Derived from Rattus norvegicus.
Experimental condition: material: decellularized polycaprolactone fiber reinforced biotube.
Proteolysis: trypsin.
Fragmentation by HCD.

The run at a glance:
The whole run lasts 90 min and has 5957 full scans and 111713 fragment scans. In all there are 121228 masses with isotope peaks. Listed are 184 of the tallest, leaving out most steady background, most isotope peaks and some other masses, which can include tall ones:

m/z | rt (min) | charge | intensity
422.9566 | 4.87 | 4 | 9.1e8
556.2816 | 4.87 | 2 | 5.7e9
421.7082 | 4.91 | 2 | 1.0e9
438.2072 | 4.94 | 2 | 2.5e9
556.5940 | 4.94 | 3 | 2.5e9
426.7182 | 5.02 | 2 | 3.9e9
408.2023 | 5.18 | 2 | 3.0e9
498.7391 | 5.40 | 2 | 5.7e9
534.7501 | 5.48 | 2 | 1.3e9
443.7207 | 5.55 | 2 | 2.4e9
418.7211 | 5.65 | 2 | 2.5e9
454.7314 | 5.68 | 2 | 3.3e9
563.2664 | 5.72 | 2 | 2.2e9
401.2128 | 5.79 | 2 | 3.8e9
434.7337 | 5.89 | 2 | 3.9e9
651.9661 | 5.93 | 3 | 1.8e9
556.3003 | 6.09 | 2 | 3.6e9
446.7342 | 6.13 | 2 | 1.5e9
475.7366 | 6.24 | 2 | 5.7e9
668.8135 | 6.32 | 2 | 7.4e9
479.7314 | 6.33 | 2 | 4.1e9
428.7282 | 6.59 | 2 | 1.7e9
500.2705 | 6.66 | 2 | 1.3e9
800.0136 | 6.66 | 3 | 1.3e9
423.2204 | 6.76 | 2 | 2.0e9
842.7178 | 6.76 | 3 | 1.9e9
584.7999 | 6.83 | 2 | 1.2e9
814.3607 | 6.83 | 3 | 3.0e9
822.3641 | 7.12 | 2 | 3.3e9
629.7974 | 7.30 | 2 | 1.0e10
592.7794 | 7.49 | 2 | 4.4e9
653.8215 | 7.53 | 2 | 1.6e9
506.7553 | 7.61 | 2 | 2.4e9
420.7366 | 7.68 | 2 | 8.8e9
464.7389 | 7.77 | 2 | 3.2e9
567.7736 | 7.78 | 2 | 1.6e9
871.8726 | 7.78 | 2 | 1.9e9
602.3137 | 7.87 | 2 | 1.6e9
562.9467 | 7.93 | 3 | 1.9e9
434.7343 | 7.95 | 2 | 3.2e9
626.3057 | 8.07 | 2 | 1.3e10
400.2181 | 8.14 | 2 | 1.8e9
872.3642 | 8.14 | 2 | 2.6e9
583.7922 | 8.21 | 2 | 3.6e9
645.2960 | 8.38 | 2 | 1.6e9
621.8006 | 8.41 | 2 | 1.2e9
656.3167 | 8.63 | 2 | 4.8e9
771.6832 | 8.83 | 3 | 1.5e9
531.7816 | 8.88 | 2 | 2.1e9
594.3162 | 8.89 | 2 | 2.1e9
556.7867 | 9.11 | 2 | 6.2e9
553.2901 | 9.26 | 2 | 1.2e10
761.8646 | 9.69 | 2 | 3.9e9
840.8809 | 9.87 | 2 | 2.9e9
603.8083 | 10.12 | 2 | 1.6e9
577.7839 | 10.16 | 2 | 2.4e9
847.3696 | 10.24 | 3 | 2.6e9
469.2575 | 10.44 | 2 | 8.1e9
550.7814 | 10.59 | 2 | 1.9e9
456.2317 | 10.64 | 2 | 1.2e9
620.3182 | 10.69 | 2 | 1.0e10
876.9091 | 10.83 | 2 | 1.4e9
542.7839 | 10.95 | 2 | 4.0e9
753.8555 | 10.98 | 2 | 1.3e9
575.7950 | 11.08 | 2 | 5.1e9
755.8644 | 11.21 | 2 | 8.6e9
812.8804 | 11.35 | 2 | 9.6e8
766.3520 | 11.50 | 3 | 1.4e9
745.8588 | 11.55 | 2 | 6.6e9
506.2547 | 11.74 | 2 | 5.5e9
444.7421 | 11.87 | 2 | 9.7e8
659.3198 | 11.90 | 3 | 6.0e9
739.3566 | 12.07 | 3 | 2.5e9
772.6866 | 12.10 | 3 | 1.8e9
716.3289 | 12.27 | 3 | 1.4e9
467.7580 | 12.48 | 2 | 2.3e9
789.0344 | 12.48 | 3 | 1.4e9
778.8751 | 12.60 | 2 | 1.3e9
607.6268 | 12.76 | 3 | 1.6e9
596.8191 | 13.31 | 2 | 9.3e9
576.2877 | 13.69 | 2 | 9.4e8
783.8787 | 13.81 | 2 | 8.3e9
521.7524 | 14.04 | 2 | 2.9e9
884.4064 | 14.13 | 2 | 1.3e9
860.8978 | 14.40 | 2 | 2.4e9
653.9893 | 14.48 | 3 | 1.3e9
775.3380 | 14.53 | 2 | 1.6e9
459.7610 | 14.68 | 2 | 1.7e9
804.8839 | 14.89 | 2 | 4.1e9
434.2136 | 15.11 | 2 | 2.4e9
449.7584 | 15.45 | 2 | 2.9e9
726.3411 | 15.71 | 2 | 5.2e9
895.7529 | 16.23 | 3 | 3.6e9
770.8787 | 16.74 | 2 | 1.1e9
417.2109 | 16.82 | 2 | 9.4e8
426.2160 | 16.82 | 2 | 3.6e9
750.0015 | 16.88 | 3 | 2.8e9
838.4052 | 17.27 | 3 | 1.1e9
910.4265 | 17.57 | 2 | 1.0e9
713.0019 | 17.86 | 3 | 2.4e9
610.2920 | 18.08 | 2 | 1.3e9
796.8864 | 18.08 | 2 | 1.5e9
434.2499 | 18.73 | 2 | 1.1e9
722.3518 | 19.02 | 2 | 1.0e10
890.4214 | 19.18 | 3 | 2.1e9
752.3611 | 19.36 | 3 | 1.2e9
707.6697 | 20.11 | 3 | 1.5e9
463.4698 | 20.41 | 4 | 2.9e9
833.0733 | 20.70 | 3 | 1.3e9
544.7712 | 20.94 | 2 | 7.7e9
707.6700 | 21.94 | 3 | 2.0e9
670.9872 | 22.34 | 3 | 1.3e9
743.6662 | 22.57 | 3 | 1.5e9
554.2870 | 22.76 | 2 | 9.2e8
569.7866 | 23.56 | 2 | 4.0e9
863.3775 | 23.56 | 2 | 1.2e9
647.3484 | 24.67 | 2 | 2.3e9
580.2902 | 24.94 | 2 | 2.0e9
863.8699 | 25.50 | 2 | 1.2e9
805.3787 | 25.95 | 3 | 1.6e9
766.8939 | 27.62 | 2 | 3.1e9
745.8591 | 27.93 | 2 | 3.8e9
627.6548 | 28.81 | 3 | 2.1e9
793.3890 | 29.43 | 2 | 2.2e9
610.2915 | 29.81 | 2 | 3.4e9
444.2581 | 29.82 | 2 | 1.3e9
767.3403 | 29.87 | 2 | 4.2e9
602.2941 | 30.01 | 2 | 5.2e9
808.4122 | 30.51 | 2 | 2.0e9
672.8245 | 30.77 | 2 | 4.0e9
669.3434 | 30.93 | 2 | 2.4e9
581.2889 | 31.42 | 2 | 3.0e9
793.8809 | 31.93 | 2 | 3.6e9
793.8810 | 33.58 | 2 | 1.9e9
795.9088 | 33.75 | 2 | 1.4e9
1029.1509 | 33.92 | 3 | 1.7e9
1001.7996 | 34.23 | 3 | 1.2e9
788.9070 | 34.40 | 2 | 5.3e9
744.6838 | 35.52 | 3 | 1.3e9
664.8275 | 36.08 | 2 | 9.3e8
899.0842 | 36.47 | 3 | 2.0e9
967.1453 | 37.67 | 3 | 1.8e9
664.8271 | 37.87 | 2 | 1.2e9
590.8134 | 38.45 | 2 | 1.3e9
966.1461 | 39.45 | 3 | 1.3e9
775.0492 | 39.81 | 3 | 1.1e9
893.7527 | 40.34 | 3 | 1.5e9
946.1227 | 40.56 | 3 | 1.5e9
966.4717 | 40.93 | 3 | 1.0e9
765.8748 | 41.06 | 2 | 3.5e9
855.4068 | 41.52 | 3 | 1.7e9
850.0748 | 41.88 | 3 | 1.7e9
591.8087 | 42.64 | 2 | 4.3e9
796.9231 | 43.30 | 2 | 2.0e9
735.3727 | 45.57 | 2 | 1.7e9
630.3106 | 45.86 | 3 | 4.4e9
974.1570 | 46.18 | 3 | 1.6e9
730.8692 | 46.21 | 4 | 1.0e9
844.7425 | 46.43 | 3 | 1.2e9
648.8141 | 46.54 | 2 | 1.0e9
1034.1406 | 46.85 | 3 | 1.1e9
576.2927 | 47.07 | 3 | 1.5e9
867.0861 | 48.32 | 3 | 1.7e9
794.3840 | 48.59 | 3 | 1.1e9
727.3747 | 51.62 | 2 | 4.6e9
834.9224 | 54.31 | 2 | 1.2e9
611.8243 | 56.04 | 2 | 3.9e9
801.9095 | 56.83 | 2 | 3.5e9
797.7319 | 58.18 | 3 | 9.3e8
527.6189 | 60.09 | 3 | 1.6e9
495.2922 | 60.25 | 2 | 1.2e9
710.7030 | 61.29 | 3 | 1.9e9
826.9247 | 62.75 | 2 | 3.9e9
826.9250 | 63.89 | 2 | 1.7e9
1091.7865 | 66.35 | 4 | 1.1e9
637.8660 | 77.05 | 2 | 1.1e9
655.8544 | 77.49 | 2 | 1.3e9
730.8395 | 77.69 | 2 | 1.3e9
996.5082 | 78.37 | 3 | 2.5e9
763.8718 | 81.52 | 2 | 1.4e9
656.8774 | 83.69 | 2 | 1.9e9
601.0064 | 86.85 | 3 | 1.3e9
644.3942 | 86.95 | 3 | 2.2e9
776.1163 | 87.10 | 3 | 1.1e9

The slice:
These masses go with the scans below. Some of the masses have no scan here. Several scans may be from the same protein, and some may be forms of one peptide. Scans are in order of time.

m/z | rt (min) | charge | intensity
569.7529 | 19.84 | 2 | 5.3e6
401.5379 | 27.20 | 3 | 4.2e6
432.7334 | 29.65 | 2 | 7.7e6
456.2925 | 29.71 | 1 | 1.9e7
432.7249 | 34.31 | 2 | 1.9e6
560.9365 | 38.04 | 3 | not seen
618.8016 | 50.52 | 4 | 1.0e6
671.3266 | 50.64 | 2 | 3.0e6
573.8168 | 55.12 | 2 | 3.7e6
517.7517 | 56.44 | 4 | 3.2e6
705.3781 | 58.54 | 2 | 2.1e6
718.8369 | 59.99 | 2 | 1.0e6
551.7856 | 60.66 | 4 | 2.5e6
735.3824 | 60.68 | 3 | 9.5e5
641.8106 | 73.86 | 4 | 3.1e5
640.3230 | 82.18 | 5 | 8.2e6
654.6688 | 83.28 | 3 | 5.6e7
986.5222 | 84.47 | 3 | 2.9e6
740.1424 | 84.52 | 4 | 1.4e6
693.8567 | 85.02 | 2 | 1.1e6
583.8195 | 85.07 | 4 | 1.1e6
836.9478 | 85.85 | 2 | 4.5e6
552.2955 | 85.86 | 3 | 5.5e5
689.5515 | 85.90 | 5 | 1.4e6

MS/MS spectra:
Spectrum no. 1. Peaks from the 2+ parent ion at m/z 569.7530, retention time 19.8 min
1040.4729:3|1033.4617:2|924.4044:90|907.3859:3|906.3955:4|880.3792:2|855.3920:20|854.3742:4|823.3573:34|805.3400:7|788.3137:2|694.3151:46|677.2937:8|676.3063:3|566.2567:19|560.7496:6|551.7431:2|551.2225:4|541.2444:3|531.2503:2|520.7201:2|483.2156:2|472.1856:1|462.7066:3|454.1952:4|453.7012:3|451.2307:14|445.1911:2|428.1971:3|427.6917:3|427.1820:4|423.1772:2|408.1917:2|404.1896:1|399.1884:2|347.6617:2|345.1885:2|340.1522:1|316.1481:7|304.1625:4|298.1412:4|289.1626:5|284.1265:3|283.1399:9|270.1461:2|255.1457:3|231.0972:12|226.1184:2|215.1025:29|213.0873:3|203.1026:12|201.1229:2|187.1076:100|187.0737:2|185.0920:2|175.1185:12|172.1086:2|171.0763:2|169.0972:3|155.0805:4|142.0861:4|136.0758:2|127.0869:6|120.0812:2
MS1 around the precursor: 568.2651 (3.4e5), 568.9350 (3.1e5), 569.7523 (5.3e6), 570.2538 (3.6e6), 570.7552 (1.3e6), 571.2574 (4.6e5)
Hits:
#1 DVTEQDFER (prob. 99%)
Protein: Collagen type VI alpha 6 chain (Col6a6, D3ZL10)
Annotated peaks:
175.1185,y(1)
304.1625,y(2)
451.2307,y(3)
566.2567,y(4)
694.3151,y(5)
347.6617,y(5)^2+
823.3573,y(6)
924.4044,y(7)
462.7066,y(7)^2+
215.1025,b(2)
316.1481,b(3)
445.1911,b(4)
676.3063,y(5)-H2O
677.2937,y(5)-NH3
805.3400,y(6)-H2O
906.3955,y(7)-H2O
907.3859,y(7)-NH3
453.7012,y(7)-H2O^2+
454.1952,y(7)-NH3^2+
298.1412,b(3)-H2O
427.1820,b(4)-H2O
187.1076,a(2)
560.7496,parent-H2O^2+
201.1229,internal VT
203.1026,internal TE-CO
213.0873,internal TE-H2O
231.0972,internal TE
120.0812,imm F

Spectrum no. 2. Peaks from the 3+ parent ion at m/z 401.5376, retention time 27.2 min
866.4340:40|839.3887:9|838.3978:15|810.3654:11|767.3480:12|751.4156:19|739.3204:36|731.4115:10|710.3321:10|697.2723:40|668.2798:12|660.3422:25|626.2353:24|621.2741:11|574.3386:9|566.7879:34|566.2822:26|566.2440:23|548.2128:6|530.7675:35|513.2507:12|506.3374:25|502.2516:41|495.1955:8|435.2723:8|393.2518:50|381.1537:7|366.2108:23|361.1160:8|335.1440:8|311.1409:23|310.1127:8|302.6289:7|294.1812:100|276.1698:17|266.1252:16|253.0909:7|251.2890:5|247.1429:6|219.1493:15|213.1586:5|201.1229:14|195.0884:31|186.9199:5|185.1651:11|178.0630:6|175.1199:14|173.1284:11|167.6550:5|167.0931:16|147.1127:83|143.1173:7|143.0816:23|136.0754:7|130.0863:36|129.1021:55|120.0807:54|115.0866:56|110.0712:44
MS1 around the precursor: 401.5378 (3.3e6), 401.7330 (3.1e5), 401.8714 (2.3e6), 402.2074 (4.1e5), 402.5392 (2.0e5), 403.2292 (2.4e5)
Hits:
#1 AAGHDGGMIVFK (prob. 99%)
Protein: Coatomer subunit alpha (Copa, G3V6T1)
Annotated peaks:
147.1127,y(1)
294.1812,y(2)
393.2518,y(3)
506.3374,y(4)
751.4156,y(7)
866.4340,y(8)
502.2516,y(9)^2+
530.7675,y(10)^2+
566.2822,y(11)^2+
143.0816,b(2)
697.2723,b(8)
810.3654,b(9)
129.1021,y(1)-H2O
130.0863,y(1)-NH3
276.1698,y(2)-H2O
548.2128,b(7)-H2O
115.0866,a(2)
167.0931,internal GH-CO
185.1651,internal IV-CO
195.0884,internal GH
213.1586,internal IV
219.1493,internal VF-CO
247.1429,internal VF
253.0909,internal HD
266.1252,internal AGH
310.1127,internal GHD
361.1160,internal DGGM
381.1537,internal AGHD
110.0712,imm H
120.0807,imm F
566.7879,y(11)^2+ isotope

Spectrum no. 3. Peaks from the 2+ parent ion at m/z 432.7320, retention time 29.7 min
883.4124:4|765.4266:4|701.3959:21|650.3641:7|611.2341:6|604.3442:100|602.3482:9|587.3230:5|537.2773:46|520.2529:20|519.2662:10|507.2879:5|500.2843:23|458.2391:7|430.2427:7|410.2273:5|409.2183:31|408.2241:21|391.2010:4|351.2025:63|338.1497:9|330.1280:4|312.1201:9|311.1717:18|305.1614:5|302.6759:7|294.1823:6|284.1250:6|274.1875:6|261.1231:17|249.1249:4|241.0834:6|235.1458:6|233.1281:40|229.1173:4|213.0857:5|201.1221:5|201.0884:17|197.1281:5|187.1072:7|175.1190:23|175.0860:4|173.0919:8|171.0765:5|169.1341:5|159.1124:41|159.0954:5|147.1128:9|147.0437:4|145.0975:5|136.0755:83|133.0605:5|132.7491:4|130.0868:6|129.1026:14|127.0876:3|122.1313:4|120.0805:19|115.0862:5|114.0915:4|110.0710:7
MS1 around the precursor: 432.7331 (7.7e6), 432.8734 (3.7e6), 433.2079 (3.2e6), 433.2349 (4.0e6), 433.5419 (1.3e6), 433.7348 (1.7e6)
Hits:
#1 YPPVNFK (prob. 98%)
Protein: Collagen type VI alpha 6 chain (Col6a6, D3ZL10)
Annotated peaks:
147.1128,y(1)
294.1823,y(2)
408.2241,y(3)
507.2879,y(4)
604.3442,y(5)
302.6759,y(5)^2+
701.3959,y(6)
351.2025,y(6)^2+
261.1231,b(2)
129.1026,y(1)-H2O
130.0868,y(1)-NH3
391.2010,y(3)-NH3
587.3230,y(5)-NH3
233.1281,a(2)
169.1341,internal PV-CO
197.1281,internal PV
311.1717,internal PVN
458.2391,internal PVNF
120.0805,imm F
136.0755,imm Y
Apparently also in the isolation window: EEAESTLQSFR, 3+, precursor 432.87. Ions: y(1) 175.1190, b(3) 330.1280, y(3) 409.2183, y(4) 537.2773, y(5) 650.3641

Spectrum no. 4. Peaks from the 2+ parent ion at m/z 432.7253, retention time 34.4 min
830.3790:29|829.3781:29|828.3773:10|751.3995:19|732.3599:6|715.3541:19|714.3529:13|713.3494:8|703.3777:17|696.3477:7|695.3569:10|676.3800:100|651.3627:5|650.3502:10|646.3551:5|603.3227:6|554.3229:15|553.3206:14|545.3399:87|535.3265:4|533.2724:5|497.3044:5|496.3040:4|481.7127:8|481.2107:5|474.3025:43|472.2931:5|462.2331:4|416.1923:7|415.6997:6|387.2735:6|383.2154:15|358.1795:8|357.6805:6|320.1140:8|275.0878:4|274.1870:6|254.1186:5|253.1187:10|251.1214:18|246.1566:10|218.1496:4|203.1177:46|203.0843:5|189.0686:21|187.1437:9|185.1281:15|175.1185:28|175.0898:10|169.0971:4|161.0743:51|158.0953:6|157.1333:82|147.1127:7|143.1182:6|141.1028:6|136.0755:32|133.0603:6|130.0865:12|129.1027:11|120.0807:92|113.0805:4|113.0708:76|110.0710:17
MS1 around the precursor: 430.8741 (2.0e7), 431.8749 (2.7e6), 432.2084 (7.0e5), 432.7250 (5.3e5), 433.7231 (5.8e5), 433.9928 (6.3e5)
Hits:
#1 GMMASLVR (prob. 99%)
Protein: Collagen type VI alpha 6 chain (Col6a6, D3ZL10)
Annotated peaks:
175.1185,y(1)
274.1870,y(2)
387.2735,y(3)
474.3025,y(4)
545.3399,y(5)
676.3800,y(6)
189.0686,b(2)
161.0743,a(2)

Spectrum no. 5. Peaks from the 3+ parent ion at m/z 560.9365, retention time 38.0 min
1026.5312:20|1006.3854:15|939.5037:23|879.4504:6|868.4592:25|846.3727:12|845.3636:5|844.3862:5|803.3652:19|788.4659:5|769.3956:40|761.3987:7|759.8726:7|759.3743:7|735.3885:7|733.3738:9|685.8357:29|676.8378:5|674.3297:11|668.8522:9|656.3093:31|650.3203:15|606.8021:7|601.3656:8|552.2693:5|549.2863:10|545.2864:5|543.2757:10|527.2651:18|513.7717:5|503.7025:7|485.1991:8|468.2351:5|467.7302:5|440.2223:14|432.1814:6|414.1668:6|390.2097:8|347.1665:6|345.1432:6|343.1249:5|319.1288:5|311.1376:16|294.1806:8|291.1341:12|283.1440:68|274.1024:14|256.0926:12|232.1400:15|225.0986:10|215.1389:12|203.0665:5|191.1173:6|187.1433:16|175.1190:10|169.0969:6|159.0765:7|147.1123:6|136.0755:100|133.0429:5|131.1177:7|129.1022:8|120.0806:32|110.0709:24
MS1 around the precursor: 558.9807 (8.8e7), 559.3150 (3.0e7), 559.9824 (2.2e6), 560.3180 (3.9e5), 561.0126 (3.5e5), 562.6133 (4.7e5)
Hits:
#1 YFASDASAVIEHTNR (prob. 99%)
Protein: Glutamine--fructose-6-phosphate aminotransferase [isomerizing] 1 (Gfpt1, P82808)
Annotated peaks:
175.1190,y(1)
390.2097,y(3)
527.2651,y(4)
656.3093,y(5)
769.3956,y(6)
868.4592,y(7)
939.5037,y(8)
1026.5312,y(9)
513.7717,y(9)^2+
549.2863,y(10)^2+
606.8021,y(11)^2+
650.3203,y(12)^2+
685.8357,y(13)^2+
759.3743,y(14)^2+
311.1376,b(2)
676.8378,y(13)-H2O^2+
283.1440,a(2)
159.0765,internal AS
203.0665,internal SD
256.0926,internal ASD-H2O
274.1024,internal ASD
345.1432,internal ASDA
110.0709,imm H
120.0806,imm F
136.0755,imm Y
759.8726,y(14)^2+ isotope

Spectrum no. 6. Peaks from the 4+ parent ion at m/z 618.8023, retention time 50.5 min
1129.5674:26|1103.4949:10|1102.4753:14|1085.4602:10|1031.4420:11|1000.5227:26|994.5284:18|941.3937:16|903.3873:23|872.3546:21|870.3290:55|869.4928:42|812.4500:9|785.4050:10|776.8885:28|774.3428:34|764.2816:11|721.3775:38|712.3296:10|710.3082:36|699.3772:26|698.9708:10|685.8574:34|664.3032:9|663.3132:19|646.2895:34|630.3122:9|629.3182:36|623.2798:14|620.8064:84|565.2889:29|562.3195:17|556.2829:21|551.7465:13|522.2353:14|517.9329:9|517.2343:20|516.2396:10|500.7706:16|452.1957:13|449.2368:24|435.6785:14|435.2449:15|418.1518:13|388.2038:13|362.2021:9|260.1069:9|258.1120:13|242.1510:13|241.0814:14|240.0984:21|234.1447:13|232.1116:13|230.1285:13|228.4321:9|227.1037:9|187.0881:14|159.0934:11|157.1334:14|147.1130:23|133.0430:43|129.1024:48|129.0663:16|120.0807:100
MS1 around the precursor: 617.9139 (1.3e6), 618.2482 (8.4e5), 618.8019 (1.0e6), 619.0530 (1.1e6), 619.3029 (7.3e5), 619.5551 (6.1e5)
Hits:
#1 KVC[+57.0215]EEQEQALQEMGLHLSQSK (prob. 99%)
Protein: RUN and FYVE domain-containing protein 1 (Rufy1, F1LR42)
Annotated peaks:
147.1130,y(1)
234.1447,y(2)
362.2021,y(3)
449.2368,y(4)
562.3195,y(5)
699.3772,y(6)
812.4500,y(7)
869.4928,y(8)
435.2449,y(8)^2+
1000.5227,y(9)
500.7706,y(9)^2+
1129.5674,y(10)
565.2889,y(10)^2+
629.3182,y(11)^2+
685.8574,y(12)^2+
721.3775,y(13)^2+
785.4050,y(14)^2+
388.2038,b(3)
517.2343,b(4)
646.2895,b(5)
774.3428,b(6)
903.3873,b(7)
452.1957,b(7)^2+
1031.4420,b(8)
1102.4753,b(9)
551.7465,b(9)^2+
129.1024,y(1)-H2O
556.2829,y(10)-H2O^2+
620.8064,y(11)-NH3^2+
776.8885,y(14)-NH3^2+
1085.4602,b(9)-NH3
663.3132,b(11)-H2O^2+
232.1116,internal VC[+57.0215]-CO
242.1510,internal LQ
260.1069,internal VC[+57.0215]
133.0430,imm C(cam)
Apparently also in the isolation window: AWC[+57.0215]VSC[+57.0215]FAC[+57.0215]STC[+57.0215]NTK, 3+, precursor 617.91. Ions: b(3) 418.1518, y(4) 522.2353, y(5) 623.2798, y(6) 710.3082, b(6) 764.2816

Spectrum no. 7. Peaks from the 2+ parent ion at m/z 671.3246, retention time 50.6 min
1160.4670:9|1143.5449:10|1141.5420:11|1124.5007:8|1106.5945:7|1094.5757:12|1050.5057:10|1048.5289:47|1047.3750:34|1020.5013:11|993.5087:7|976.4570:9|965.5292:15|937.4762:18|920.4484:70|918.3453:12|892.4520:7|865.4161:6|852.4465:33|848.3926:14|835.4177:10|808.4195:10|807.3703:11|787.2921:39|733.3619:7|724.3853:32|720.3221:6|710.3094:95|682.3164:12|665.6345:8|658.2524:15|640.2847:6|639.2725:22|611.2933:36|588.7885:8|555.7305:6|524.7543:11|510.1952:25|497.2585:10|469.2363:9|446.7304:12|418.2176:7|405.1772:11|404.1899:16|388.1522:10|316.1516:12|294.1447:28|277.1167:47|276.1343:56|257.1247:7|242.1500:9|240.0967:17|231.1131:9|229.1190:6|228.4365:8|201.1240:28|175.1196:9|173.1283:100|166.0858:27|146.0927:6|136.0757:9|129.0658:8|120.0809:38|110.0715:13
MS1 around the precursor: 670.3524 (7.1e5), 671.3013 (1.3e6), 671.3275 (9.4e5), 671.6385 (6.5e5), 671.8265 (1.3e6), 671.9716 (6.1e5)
Hits:
#1 SLDADHAPLQQF (prob. 99%)
Protein: RUN and FYVE domain-containing protein 1 (Rufy1, F1LR42)
Annotated peaks:
166.0858,y(1)
294.1447,y(2)
1141.5420,y(10)
201.1240,b(2)
316.1516,b(3)
639.2725,b(6)
710.3094,b(7)
807.3703,b(8)
404.1899,b(8)^2+
920.4484,b(9)
524.7543,b(10)^2+
588.7885,b(11)^2+
276.1343,y(2)-H2O
277.1167,y(2)-NH3
405.1772,y(3)-NH3
469.2363,y(8)-H2O^2+
1124.5007,y(10)-NH3
173.1283,a(2)
682.3164,a(7)
892.4520,a(9)
229.1190,internal LD
242.1500,internal LQ
257.1247,internal QQ
110.0715,imm H
120.0809,imm F

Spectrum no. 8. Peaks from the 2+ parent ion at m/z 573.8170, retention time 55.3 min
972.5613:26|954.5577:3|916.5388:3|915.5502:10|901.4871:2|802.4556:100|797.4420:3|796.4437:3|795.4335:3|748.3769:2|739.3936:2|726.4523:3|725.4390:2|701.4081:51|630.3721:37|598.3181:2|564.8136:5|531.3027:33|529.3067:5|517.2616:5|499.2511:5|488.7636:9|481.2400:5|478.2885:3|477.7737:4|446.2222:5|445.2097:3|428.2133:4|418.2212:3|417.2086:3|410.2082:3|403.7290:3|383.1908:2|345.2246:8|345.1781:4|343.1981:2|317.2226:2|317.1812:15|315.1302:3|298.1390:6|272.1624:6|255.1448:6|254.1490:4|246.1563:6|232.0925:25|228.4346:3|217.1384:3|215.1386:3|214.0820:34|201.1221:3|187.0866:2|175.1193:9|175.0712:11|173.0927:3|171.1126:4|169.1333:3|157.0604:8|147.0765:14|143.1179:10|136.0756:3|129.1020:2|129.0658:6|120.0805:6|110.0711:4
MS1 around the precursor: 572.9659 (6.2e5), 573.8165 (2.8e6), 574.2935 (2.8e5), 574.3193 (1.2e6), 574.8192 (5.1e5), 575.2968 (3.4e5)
Hits:
#1 SSGLTAVWVAR (prob. 99%)
Protein: Coatomer subunit alpha (Copa, G3V6T1)
Annotated peaks:
175.1193,y(1)
246.1563,y(2)
345.2246,y(3)
531.3027,y(4)
630.3721,y(5)
701.4081,y(6)
802.4556,y(7)
915.5502,y(8)
972.5613,y(9)
175.0712,b(2)
232.0925,b(3)
345.1781,b(4)
446.2222,b(5)
517.2616,b(6)
901.4871,b(9)
954.5577,y(9)-H2O
477.7737,y(9)-H2O^2+
157.0604,b(2)-H2O
214.0820,b(3)-H2O
428.2133,b(5)-H2O
499.2511,b(6)-H2O
598.3181,b(7)-H2O
147.0765,a(2)
317.1812,a(4)
564.8136,parent-H2O^2+
143.1179,internal GL-CO
171.1126,internal GL
173.0927,internal TA
215.1386,internal LT
254.1490,internal GLT-H2O
272.1624,internal GLT
343.1981,internal GLTA

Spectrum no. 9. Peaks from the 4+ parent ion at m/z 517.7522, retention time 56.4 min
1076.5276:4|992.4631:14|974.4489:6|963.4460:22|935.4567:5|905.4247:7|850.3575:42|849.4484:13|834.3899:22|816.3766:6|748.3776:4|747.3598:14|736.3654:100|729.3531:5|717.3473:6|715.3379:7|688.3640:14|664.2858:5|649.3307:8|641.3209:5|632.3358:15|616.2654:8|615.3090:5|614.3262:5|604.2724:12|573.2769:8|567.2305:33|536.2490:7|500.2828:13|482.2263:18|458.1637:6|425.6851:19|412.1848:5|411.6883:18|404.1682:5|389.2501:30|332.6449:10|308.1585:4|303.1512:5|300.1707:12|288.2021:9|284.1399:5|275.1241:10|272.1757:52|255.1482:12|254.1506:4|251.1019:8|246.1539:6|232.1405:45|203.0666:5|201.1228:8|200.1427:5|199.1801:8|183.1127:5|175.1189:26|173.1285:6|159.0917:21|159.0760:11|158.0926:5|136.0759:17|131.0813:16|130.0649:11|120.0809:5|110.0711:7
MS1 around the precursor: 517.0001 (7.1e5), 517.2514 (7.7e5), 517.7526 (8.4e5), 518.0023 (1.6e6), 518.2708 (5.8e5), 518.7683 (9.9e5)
Hits:
#1 HHEYPWILSASDDQTIR (prob. 99%)
Protein: Coatomer subunit alpha (Copa, G3V6T1)
Annotated peaks:
175.1189,y(1)
288.2021,y(2)
389.2501,y(3)
632.3358,y(5)
747.3598,y(6)
834.3899,y(7)
905.4247,y(8)
992.4631,y(9)
275.1241,b(2)
404.1682,b(3)
567.2305,b(4)
664.2858,b(5)
332.6449,b(5)^2+
850.3575,b(6)
425.6851,b(6)^2+
963.4460,b(7)
482.2263,b(7)^2+
1076.5276,b(8)
158.0926,y(1)-NH3
500.2828,y(4)-NH3
614.3262,y(5)-H2O
615.3090,y(5)-NH3
308.1585,y(5)-NH3^2+
729.3531,y(6)-H2O
816.3766,y(7)-H2O
974.4489,y(9)-H2O
573.2769,b(9)-H2O^2+
935.4567,a(7)
131.0813,internal SA-CO
159.0760,internal SA
173.1285,internal LS-CO
183.1127,internal LS-H2O
201.1228,internal LS
203.0666,internal SD
272.1757,internal WI-CO
284.1399,internal PW
300.1707,internal WI
110.0711,imm H
136.0759,imm Y
159.0917,imm W

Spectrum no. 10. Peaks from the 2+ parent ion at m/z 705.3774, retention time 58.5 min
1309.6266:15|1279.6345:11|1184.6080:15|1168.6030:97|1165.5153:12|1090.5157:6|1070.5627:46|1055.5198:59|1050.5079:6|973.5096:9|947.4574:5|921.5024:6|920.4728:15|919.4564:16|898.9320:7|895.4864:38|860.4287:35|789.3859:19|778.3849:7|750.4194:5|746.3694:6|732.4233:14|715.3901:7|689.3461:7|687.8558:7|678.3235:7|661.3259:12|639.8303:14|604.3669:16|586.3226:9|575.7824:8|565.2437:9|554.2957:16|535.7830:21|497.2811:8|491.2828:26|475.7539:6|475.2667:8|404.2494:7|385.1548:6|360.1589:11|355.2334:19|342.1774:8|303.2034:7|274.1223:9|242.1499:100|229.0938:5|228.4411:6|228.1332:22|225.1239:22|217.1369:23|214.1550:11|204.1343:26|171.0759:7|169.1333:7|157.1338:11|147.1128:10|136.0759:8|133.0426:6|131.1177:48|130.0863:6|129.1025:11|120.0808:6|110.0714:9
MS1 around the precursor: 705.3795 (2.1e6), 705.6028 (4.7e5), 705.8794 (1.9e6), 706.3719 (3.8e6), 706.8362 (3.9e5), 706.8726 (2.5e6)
Hits:
#1 LQLC[+57.0215]YQLSTVGK (prob. 99%)
Protein: Coatomer subunit alpha (Copa, G3V6T1)
Annotated peaks:
147.1128,y(1)
204.1343,y(2)
303.2034,y(3)
404.2494,y(4)
491.2828,y(5)
604.3669,y(6)
732.4233,y(7)
895.4864,y(8)
1055.5198,y(9)
1168.6030,y(10)
242.1499,b(2)
355.2334,b(3)
678.3235,b(5)
129.1025,y(1)-H2O
130.0863,y(1)-NH3
1279.6345,y(11)-NH3
639.8303,y(11)-H2O^2+
225.1239,b(2)-NH3
1090.5157,b(9)-NH3
214.1550,a(2)
274.1223,internal LC[+57.0215]
565.2437,internal QLC[+57.0215]Y
133.0426,imm C(cam)
136.0759,imm Y

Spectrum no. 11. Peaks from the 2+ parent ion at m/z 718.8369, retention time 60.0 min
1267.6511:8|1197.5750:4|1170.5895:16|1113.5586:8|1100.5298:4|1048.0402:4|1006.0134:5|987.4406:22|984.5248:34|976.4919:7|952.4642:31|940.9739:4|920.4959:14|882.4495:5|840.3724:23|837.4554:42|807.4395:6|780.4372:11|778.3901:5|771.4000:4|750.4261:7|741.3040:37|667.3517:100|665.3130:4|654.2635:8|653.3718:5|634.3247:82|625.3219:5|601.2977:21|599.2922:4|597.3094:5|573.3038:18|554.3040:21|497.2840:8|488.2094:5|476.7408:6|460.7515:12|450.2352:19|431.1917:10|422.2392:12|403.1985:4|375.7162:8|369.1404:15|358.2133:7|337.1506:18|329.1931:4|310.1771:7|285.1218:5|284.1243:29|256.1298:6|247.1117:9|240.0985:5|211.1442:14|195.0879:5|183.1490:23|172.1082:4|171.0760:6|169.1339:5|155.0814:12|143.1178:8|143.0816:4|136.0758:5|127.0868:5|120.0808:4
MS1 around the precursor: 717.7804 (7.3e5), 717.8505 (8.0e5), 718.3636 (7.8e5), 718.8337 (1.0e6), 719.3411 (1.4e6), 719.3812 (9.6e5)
Hits:
#1 [-17.0265]-QQPLFVSGGDDYK (prob. 99%)
Protein: Coatomer subunit alpha (Copa, G3V6T1)
Annotated peaks:
310.1771,y(2)
654.2635,y(6)
741.3040,y(7)
840.3724,y(8)
987.4406,y(9)
1100.5298,y(10)
1197.5750,y(11)
599.2922,y(11)^2+
240.0985,b(2)
337.1506,b(3)
450.2352,b(4)
597.3094,b(5)
422.2392,a(4)
120.0808,imm F
136.0758,imm Y

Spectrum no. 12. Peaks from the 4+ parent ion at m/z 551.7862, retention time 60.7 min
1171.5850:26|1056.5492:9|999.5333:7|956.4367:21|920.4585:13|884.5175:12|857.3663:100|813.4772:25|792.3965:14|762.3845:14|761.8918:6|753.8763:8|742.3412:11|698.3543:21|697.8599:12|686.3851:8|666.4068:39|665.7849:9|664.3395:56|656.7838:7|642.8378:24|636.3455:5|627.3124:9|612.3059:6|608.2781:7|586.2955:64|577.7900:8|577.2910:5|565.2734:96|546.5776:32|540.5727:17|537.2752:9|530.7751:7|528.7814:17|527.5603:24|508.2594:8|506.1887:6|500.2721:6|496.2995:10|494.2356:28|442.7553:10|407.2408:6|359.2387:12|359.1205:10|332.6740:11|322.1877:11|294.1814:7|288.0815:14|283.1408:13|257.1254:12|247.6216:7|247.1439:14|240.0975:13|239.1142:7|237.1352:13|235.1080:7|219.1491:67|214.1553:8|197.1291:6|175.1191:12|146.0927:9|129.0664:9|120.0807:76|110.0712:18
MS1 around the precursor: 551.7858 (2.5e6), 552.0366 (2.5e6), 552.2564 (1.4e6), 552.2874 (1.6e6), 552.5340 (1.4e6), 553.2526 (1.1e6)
Hits:
#1 HVEQAVQQLN[+0.9840]GDAFLGHALR (prob. 90%)
Protein: Collagen type VI alpha 6 chain (Col6a6, D3ZL10)
Annotated peaks:
175.1191,y(1)
359.2387,y(3)
496.2995,y(4)
666.4068,y(6)
813.4772,y(7)
407.2408,y(7)^2+
884.5175,y(8)
442.7553,y(8)^2+
999.5333,y(9)
500.2721,y(9)^2+
1056.5492,y(10)
528.7814,y(10)^2+
1171.5850,y(11)
586.2955,y(11)^2+
642.8378,y(12)^2+
237.1352,b(2)
494.2356,b(4)
247.6216,b(4)^2+
565.2734,b(5)
283.1408,b(5)^2+
664.3395,b(6)
332.6740,b(6)^2+
792.3965,b(7)
920.4585,b(8)
577.2910,y(11)-H2O^2+
577.7900,y(11)-NH3^2+
697.8599,y(13)-H2O^2+
698.3543,y(13)-NH3^2+
761.8918,y(14)-H2O^2+
762.3845,y(14)-NH3^2+
537.2752,a(5)
636.3455,a(6)
257.1254,internal QQ
288.0815,internal N[+0.9840]GD
322.1877,internal HAL
359.1205,internal N[+0.9840]GDA
110.0712,imm H
120.0807,imm F

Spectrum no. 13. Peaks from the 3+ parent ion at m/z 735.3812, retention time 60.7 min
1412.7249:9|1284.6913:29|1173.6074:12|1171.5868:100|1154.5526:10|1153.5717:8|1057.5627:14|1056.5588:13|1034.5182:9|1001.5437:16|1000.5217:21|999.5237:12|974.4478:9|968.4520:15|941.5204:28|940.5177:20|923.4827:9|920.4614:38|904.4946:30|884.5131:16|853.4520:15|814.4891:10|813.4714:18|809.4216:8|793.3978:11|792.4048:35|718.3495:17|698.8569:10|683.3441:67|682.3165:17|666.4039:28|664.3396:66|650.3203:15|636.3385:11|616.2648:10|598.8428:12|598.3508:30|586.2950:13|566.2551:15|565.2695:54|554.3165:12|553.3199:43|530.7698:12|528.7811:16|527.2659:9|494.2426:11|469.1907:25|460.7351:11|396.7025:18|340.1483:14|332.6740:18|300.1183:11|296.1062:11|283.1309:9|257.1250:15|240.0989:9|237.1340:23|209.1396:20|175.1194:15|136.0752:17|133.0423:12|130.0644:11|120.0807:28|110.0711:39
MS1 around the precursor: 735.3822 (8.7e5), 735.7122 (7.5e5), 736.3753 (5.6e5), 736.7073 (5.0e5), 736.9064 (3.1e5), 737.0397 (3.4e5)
Same neutral mass as scan 12, at another charge and at about the same time. The peaks in common include scan 12's y(6), y(7), y(8), y(9), y(10), y(10)^2+, y(11) and y(11)^2+.
Hits:
#1 HVEQAVQQLN[+0.9840]GDAFLGHALR (prob. 99%)
Protein: Collagen type VI alpha 6 chain (Col6a6, D3ZL10)
Annotated peaks:
175.1194,y(1)
553.3199,y(5)
666.4039,y(6)
813.4714,y(7)
884.5131,y(8)
999.5237,y(9)
1056.5588,y(10)
528.7811,y(10)^2+
1171.5868,y(11)
586.2950,y(11)^2+
1412.7249,y(13)
237.1340,b(2)
494.2426,b(4)
565.2695,b(5)
664.3396,b(6)
332.6740,b(6)^2+
792.4048,b(7)
396.7025,b(7)^2+
920.4614,b(8)
460.7351,b(8)^2+
1153.5717,y(11)-H2O
1154.5526,y(11)-NH3
209.1396,a(2)
257.1250,internal QQ
110.0711,imm H
120.0807,imm F
1057.5627,y(10) isotope

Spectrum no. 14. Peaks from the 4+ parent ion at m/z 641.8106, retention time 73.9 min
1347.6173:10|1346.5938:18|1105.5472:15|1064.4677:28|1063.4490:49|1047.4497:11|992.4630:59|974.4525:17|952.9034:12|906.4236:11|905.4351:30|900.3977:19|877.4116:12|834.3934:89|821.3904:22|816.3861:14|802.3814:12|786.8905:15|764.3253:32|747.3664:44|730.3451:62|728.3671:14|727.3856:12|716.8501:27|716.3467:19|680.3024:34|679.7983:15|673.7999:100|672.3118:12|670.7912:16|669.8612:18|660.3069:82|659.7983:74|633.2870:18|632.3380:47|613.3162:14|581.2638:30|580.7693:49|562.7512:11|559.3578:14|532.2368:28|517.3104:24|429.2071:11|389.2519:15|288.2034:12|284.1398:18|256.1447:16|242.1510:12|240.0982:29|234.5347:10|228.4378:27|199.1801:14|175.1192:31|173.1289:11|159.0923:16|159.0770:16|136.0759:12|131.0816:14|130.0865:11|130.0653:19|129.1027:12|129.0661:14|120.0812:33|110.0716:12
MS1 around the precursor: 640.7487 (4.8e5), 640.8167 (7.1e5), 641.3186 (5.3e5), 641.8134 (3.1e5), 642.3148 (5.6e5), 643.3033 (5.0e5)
Compared with scan 9, this peptide measures about 496.23 Da heavier. Shared peaks include scan 9's y(1), y(2), y(3), y(5), y(6), y(7), y(8) and y(9). Moved by the same mass, divided by the ion's charge: that scan's b(3) to 900.3977 (b(7) here), b(4) to 1063.4490 (b(8) here), b(5)^2+ to 580.7693 (b(9)^2+ here), b(6) to 1346.5938 (b(10) here), b(6)^2+ to 673.7999 (b(10)^2+ here).
Hits:
#1 TTFFHHEYPWILSASDDQTIR (prob. 99%)
Protein: Coatomer subunit alpha (Copa, G3V6T1)
Annotated peaks:
175.1192,y(1)
288.2034,y(2)
389.2519,y(3)
517.3104,y(4)
632.3380,y(5)
747.3664,y(6)
834.3934,y(7)
905.4351,y(8)
992.4630,y(9)
1105.5472,y(10)
900.3977,b(7)
1063.4490,b(8)
532.2368,b(8)^2+
580.7693,b(9)^2+
1346.5938,b(10)
673.7999,b(10)^2+
730.3451,b(11)^2+
786.8905,b(12)^2+
816.3861,y(7)-H2O
974.4525,y(9)-H2O
821.3904,b(13)-H2O^2+
131.0816,internal SA-CO
159.0770,internal SA
256.1447,internal PW-CO
284.1398,internal PW
110.0716,imm H
120.0812,imm F
136.0759,imm Y
159.0923,imm W

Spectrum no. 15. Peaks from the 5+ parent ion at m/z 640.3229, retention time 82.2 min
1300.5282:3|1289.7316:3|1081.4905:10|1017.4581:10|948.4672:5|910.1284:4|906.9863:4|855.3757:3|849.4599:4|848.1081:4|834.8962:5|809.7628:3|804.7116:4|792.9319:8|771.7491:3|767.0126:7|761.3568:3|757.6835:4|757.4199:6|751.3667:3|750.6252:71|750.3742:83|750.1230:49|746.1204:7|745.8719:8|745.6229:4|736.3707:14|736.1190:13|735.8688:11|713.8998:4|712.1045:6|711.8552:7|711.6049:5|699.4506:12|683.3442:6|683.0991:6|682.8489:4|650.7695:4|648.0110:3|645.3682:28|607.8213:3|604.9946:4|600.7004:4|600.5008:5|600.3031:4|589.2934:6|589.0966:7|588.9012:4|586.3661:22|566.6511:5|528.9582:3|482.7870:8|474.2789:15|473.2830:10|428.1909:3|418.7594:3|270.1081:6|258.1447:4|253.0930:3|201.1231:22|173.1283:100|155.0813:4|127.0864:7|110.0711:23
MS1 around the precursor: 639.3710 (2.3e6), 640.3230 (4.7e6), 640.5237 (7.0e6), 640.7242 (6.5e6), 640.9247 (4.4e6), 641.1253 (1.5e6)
Hits:
#1 SLGPDWDDKELEDLASHPLDQHLIQLGR (prob. 99%)
Protein: Collagen type VI alpha 6 chain (Col6a6, D3ZL10)
Annotated peaks:
473.2830,y(4)
586.3661,y(5)
699.4506,y(6)
418.7594,y(7)^2+
482.7870,y(8)^2+
1289.7316,y(11)
645.3682,y(11)^2+
713.8998,y(12)^2+
757.4199,y(13)^2+
792.9319,y(14)^2+
528.9582,y(14)^3+
566.6511,y(15)^3+
906.9863,y(16)^2+
604.9946,y(16)^3+
648.0110,y(17)^3+
809.7628,y(21)^3+
848.1081,y(22)^3+
910.1284,y(23)^3+
948.4672,y(24)^3+
600.3031,y(26)^5+
201.1231,b(2)
258.1447,b(3)
474.2789,y(8)-NH3^2+
173.1283,a(2)
127.0864,internal GP-CO
155.0813,internal GP
270.1081,internal GPD
110.0711,imm H
600.5008,y(26)^5+ isotope
600.7004,y(26)^5+ 2nd isotope

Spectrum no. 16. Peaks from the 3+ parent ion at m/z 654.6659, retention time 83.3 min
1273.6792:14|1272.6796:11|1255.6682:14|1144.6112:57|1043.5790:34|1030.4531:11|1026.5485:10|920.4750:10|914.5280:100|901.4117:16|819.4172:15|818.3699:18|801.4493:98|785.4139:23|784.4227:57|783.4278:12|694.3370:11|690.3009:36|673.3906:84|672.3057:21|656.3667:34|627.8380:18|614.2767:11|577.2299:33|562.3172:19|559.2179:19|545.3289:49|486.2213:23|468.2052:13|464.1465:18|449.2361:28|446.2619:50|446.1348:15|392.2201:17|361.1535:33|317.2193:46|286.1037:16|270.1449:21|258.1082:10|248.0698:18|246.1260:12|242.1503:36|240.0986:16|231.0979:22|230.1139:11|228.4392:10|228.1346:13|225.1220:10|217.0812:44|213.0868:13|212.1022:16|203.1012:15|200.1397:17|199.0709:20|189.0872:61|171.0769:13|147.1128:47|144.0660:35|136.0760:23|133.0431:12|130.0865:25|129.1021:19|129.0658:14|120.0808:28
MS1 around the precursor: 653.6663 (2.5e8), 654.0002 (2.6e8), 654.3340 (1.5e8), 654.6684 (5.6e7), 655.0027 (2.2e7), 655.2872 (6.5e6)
Hits:
#1 DTSC[+57.0215]LLQTELQQVEGLK (prob. 99%)
Protein: RUN and FYVE domain-containing protein 1 (Rufy1, F1LR42)
Annotated peaks:
147.1128,y(1)
317.2193,y(3)
446.2619,y(4)
545.3289,y(5)
673.3906,y(6)
801.4493,y(7)
914.5280,y(8)
1043.5790,y(9)
1144.6112,y(10)
1272.6796,y(11)
217.0812,b(2)
464.1465,b(4)
577.2299,b(5)
690.3009,b(6)
818.3699,b(7)
129.1021,y(1)-H2O
130.0865,y(1)-NH3
656.3667,y(6)-NH3
783.4278,y(7)-H2O
784.4227,y(7)-NH3
392.2201,y(7)-H2O^2+
1026.5485,y(9)-NH3
1255.6682,y(11)-NH3
627.8380,y(11)-H2O^2+
199.0709,b(2)-H2O
286.1037,b(3)-H2O
446.1348,b(4)-H2O
559.2179,b(5)-H2O
672.3057,b(6)-H2O
901.4117,b(8)-H2O
1030.4531,b(9)-H2O
189.0872,a(2)
200.1397,internal QV-CO
203.1012,internal TE-CO
212.1022,internal QT-H2O
213.0868,internal TE-H2O
228.1346,internal QV
230.1139,internal QT
231.0979,internal TE
242.1503,internal LQ
248.0698,internal SC[+57.0215]
361.1535,internal SC[+57.0215]L
133.0431,imm C(cam)
1273.6792,y(11) isotope

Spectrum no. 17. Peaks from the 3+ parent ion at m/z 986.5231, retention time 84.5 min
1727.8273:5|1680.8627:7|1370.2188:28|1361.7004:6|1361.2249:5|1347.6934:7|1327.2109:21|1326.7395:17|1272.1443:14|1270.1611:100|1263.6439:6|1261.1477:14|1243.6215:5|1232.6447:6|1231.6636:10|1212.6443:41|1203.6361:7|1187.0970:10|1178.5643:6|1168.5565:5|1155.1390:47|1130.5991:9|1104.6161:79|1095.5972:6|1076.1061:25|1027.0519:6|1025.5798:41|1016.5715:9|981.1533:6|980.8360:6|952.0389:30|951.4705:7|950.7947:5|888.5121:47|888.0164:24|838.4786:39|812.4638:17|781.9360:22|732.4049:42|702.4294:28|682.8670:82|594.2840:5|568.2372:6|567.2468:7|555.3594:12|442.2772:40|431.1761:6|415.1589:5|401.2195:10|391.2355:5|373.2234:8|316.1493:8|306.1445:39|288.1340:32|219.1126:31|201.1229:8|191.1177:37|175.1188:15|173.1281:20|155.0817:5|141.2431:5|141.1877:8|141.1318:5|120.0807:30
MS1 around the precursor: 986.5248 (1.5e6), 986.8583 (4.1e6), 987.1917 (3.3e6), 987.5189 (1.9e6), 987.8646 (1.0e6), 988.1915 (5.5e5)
Hits:
#1 AFSIDDTGTFQVLVVPSRPDQVPALER (prob. 90%)
Protein: Collagen type VI alpha 6 chain (Col6a6, D3ZL10)
Annotated peaks:
175.1188,y(1)
812.4638,y(7)
682.8670,y(12)^2+
732.4049,y(13)^2+
781.9360,y(14)^2+
838.4786,y(15)^2+
888.0164,y(16)^2+
952.0389,y(17)^2+
1025.5798,y(18)^2+
1076.1061,y(19)^2+
1104.6161,y(20)^2+
1155.1390,y(21)^2+
1212.6443,y(22)^2+
1270.1611,y(23)^2+
1370.2188,y(25)^2+
219.1126,b(2)
306.1445,b(3)
1187.0970,b(22)^2+
1347.6934,y(12)-NH3
1016.5715,y(18)-H2O^2+
1095.5972,y(20)-H2O^2+
1203.6361,y(22)-H2O^2+
1261.1477,y(23)-H2O^2+
1361.2249,y(25)-H2O^2+
1361.7004,y(25)-NH3^2+
288.1340,b(3)-H2O
401.2195,b(4)-H2O
191.1177,a(2)
980.8360,parent-NH3^3+
173.1281,internal SI-CO
201.1229,internal SI
316.1493,internal SID
431.1761,internal SIDD
120.0807,imm F
888.5121,y(16)^2+ isotope

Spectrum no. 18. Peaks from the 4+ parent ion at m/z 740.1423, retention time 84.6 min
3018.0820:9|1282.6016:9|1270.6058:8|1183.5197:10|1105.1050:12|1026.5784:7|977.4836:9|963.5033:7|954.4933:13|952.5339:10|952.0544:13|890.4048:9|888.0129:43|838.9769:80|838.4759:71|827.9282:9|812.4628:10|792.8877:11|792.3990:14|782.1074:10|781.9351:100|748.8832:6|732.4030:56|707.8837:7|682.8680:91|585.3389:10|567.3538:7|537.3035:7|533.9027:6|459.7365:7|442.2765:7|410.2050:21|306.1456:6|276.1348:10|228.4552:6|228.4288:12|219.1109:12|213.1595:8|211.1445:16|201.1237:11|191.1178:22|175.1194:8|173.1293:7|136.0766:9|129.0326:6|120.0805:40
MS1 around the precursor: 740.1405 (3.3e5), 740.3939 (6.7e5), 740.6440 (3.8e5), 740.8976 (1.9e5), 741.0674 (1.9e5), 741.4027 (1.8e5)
The same neutral mass as scan 17, at another charge and at about the same time. Shared peaks include that scan's y(1), y(7), y(12)^2+, y(13)^2+, y(14)^2+, y(15)^2+, y(16)^2+ and y(17)^2+.
Hits:
#1 AFSIDDTGTFQVLVVPSRPDQVPALER (prob. 90%)
Protein: Collagen type VI alpha 6 chain (Col6a6, D3ZL10)
Annotated peaks:
175.1194,y(1)
585.3389,y(5)
812.4628,y(7)
682.8680,y(12)^2+
732.4030,y(13)^2+
781.9351,y(14)^2+
838.4759,y(15)^2+
888.0129,y(16)^2+
952.0544,y(17)^2+
219.1109,b(2)
306.1456,b(3)
1183.5197,b(11)
1282.6016,b(12)
191.1178,a(2)
173.1293,internal SI-CO
201.1237,internal SI
213.1595,internal VL
276.1348,internal FQ
120.0805,imm F
838.9769,y(15)^2+ isotope

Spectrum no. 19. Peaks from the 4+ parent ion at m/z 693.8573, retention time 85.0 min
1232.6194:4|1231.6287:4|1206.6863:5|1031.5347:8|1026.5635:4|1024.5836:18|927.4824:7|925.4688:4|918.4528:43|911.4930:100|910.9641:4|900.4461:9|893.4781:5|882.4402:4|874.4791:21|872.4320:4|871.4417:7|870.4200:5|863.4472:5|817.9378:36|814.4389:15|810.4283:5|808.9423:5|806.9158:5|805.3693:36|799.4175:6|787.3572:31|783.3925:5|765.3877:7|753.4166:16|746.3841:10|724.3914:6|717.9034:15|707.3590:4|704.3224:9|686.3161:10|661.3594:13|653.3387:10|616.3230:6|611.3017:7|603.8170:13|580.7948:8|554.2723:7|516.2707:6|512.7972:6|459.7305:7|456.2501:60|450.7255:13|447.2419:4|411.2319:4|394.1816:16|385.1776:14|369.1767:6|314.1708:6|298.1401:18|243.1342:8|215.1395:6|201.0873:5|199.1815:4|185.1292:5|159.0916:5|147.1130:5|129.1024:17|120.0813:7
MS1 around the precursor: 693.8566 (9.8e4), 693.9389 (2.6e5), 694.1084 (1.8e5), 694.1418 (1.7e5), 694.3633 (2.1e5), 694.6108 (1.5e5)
Hits: no reliable match

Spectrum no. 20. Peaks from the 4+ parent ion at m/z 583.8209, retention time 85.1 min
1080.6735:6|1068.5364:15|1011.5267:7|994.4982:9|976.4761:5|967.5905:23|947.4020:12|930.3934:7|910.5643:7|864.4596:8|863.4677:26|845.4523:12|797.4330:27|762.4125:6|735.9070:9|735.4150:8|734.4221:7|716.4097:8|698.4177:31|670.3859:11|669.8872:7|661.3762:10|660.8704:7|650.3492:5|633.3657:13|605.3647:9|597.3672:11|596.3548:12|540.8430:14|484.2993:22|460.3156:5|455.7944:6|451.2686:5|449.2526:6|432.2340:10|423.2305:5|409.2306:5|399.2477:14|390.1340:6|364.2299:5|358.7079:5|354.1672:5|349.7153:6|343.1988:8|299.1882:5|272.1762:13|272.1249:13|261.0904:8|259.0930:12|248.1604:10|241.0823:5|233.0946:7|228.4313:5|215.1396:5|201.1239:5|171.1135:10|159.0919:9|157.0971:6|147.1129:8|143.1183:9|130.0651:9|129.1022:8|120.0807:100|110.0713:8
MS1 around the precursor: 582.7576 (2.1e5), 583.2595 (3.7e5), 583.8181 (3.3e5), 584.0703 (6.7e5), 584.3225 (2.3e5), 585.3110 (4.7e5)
Hits:
#1 TPLHLATEMEELGLVTHLVTK (prob. 99%)
Protein: Nuclear factor NF-kappa-B p100 subunit (Nfkb2, A0A8I6G6F3)
Annotated peaks:
147.1129,y(1)
248.1604,y(2)
460.3156,y(4)
597.3672,y(5)
299.1882,y(5)^2+
698.4177,y(6)
349.7153,y(6)^2+
399.2477,y(7)^2+
910.5643,y(8)
455.7944,y(8)^2+
967.5905,y(9)
484.2993,y(9)^2+
1080.6735,y(10)
540.8430,y(10)^2+
605.3647,y(11)^2+
669.8872,y(12)^2+
735.4150,y(13)^2+
449.2526,b(4)
633.3657,b(6)
734.4221,b(7)
863.4677,b(8)
432.2340,b(8)^2+
994.4982,b(9)
129.1022,y(1)-H2O
596.3548,y(11)-H2O^2+
660.8704,y(12)-H2O^2+
661.3762,y(12)-NH3^2+
716.4097,b(7)-H2O
358.7079,b(7)-H2O^2+
845.4523,b(8)-H2O
423.2305,b(8)-H2O^2+
976.4761,b(9)-H2O
171.1135,a(2)
201.1239,internal VT
233.0946,internal EM-CO
241.0823,internal EE-H2O
259.0930,internal EE
261.0904,internal EM
390.1340,internal EME
451.2686,internal LVTH
110.0713,imm H
670.3859,y(12)^2+ isotope

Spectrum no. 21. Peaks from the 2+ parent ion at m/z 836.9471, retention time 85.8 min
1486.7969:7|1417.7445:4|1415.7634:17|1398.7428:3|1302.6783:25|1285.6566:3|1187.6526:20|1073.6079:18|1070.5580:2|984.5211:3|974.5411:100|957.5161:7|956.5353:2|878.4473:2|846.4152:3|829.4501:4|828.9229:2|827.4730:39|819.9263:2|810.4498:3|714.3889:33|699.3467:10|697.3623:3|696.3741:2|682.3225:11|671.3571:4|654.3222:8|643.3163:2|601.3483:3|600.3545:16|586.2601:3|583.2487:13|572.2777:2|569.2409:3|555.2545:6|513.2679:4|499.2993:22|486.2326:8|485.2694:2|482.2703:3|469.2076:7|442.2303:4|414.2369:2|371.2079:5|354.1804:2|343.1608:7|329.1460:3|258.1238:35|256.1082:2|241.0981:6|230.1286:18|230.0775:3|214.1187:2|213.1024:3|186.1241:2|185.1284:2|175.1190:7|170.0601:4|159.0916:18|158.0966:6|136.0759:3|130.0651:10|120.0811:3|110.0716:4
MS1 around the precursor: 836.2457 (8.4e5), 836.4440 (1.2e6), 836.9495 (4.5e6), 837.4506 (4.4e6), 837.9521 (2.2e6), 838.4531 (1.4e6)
Hits:
#1 WALDNVFLNTPNLR (prob. 99%)
Protein: Collagen type VI alpha 6 chain (Col6a6, D3ZL10)
Annotated peaks:
175.1190,y(1)
499.2993,y(4)
714.3889,y(6)
827.4730,y(7)
414.2369,y(7)^2+
974.5411,y(8)
1073.6079,y(9)
1187.6526,y(10)
1302.6783,y(11)
1415.7634,y(12)
1486.7969,y(13)
258.1238,b(2)
371.2079,b(3)
486.2326,b(4)
699.3467,b(6)
846.4152,b(7)
482.2703,y(4)-NH3
696.3741,y(6)-H2O
697.3623,y(6)-NH3
810.4498,y(7)-NH3
956.5353,y(8)-H2O
957.5161,y(8)-NH3
1285.6566,y(11)-NH3
1398.7428,y(12)-NH3
583.2487,b(5)-NH3
682.3225,b(6)-NH3
230.1286,a(2)
185.1284,internal AL
186.1241,internal NV-CO
214.1187,internal NV
230.0775,internal DN
329.1460,internal DNV
343.1608,internal LDN
442.2303,internal LDNV
120.0811,imm F
159.0916,imm W

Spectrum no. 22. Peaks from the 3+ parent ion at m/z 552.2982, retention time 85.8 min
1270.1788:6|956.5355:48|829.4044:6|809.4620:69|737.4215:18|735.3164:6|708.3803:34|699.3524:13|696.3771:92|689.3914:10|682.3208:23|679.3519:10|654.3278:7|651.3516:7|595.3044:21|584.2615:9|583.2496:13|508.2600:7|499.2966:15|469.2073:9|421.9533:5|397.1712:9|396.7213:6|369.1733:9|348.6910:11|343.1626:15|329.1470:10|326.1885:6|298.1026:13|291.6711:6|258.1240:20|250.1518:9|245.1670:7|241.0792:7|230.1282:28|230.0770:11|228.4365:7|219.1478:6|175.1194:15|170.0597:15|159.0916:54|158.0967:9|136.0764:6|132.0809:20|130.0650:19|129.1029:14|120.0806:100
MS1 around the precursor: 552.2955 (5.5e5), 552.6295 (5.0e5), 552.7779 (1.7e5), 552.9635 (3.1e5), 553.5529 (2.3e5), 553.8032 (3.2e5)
Against scan 21, this peptide measures about 18.01 Da lighter. Recurring here: scan 21's b(2), b(6), y(1) and y(4). Shifted by that mass: scan 21's y(6) to 696.3771, y(7) to 809.4620, y(8) to 956.5355.
Hits:
#1 WALDNVFLNT[-18.0106]PNLR (prob. 90%)
Protein: Collagen type VI alpha 6 chain (Col6a6, D3ZL10)
Annotated peaks:
175.1194,y(1)
499.2966,y(4)
250.1518,y(4)^2+
291.6711,y(5)^2+
696.3771,y(6)
348.6910,y(6)^2+
809.4620,y(7)
956.5355,y(8)
258.1240,b(2)
699.3524,b(6)
679.3519,y(6)-NH3
396.7213,y(7)-NH3^2+
583.2496,b(5)-NH3
682.3208,b(6)-NH3
829.4044,b(7)-NH3
230.1282,a(2)
230.0770,internal DN
329.1470,internal DNV
343.1626,internal LDN
120.0806,imm F
159.0916,imm W

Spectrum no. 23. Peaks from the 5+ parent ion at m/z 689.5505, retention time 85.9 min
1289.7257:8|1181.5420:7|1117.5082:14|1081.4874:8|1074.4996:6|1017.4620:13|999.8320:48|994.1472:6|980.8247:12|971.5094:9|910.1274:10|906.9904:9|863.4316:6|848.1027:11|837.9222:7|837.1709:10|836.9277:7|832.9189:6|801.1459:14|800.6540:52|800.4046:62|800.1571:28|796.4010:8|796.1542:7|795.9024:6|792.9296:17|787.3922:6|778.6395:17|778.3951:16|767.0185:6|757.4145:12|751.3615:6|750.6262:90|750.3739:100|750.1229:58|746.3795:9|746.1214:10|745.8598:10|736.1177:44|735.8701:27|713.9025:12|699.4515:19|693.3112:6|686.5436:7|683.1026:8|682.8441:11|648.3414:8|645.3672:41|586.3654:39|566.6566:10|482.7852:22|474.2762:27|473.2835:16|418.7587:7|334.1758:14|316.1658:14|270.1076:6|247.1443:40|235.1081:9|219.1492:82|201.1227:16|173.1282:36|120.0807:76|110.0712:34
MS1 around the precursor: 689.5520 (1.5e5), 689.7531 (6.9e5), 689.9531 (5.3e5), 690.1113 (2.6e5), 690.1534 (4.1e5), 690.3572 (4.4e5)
Against scan 15, this peptide measures about 246.14 Da heavier. The peaks in common include that scan's y(11)^2+, y(12)^2+, y(13)^2+, y(14)^2+, y(15)^3+, y(16)^2+, y(22)^3+ and y(23)^3+.
Hits:
#1 VFSLGPDWDDKELEDLASHPLDQHLIQLGR (prob. 99%)
Protein: Collagen type VI alpha 6 chain (Col6a6, D3ZL10)
Annotated peaks:
473.2835,y(4)
586.3654,y(5)
699.4515,y(6)
418.7587,y(7)^2+
482.7852,y(8)^2+
1289.7257,y(11)
645.3672,y(11)^2+
713.9025,y(12)^2+
757.4145,y(13)^2+
792.9296,y(14)^2+
566.6566,y(15)^3+
906.9904,y(16)^2+
971.5094,y(17)^2+
848.1027,y(22)^3+
910.1274,y(23)^3+
980.8247,y(25)^3+
999.8320,y(26)^3+
247.1443,b(2)
334.1758,b(3)
1017.4620,b(9)
751.3615,b(20)^3+
474.2762,y(8)-NH3^2+
316.1658,b(3)-H2O
1117.5082,b(20)-H2O^2+
219.1492,a(2)
173.1282,internal SL-CO
201.1227,internal SL
235.1081,internal FS
270.1076,internal GPD
110.0712,imm H
120.0807,imm F

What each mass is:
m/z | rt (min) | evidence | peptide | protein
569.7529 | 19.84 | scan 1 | DVTEQDFER | Col6a6
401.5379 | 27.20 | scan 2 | AAGHDGGMIVFK | Copa
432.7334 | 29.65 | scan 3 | YPPVNFK | Col6a6
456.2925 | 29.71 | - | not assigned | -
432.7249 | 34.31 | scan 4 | GMMASLVR | Col6a6
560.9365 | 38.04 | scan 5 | YFASDASAVIEHTNR | Gfpt1
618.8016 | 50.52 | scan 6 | KVC[+57.0215]EEQEQALQEMGLHLSQSK | Rufy1
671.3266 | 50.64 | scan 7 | SLDADHAPLQQF | Rufy1
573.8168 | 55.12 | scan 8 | SSGLTAVWVAR | Copa
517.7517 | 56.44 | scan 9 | HHEYPWILSASDDQTIR | Copa
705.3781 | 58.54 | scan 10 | LQLC[+57.0215]YQLSTVGK | Copa
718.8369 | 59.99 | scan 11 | [-17.0265]-QQPLFVSGGDDYK | Copa
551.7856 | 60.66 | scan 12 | HVEQAVQQLN[+0.9840]GDAFLGHALR | Col6a6
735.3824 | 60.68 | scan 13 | HVEQAVQQLN[+0.9840]GDAFLGHALR | Col6a6
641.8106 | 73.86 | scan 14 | TTFFHHEYPWILSASDDQTIR | Copa
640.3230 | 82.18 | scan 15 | SLGPDWDDKELEDLASHPLDQHLIQLGR | Col6a6
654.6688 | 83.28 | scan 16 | DTSC[+57.0215]LLQTELQQVEGLK | Rufy1
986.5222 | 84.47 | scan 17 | AFSIDDTGTFQVLVVPSRPDQVPALER | Col6a6
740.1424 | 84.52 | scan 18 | AFSIDDTGTFQVLVVPSRPDQVPALER | Col6a6
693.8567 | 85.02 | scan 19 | not assigned | -
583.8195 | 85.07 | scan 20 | TPLHLATEMEELGLVTHLVTK | Nfkb2
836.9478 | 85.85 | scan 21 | WALDNVFLNTPNLR | Col6a6
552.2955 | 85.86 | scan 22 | WALDNVFLNT[-18.0106]PNLR | Col6a6
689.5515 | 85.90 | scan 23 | VFSLGPDWDDKELEDLASHPLDQHLIQLGR | Col6a6

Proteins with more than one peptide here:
- Scans 1, 3, 4, 12, 13, 15, 17, 18, 21, 22 and 23: 8 peptides of Collagen type VI alpha 6 chain (Col6a6, D3ZL10). These scans cover residues 1766-1774, 1777-1784, 1908-1934, 2045-2078, 2115-2144 and 2171-2177 of its 2264 residues.
- Scans 2, 8, 9, 10, 11 and 14: 6 peptides of Coatomer subunit alpha (Copa, G3V6T1). These scans cover residues 65-77, 101-121, 310-321, 416-426 and 1013-1024 of its 1227 residues.
- Scans 6, 7 and 16: 3 peptides of RUN and FYVE domain-containing protein 1 (Rufy1, F1LR42). These scans cover residues 140-151, 573-589 and 604-624 of its 711 residues.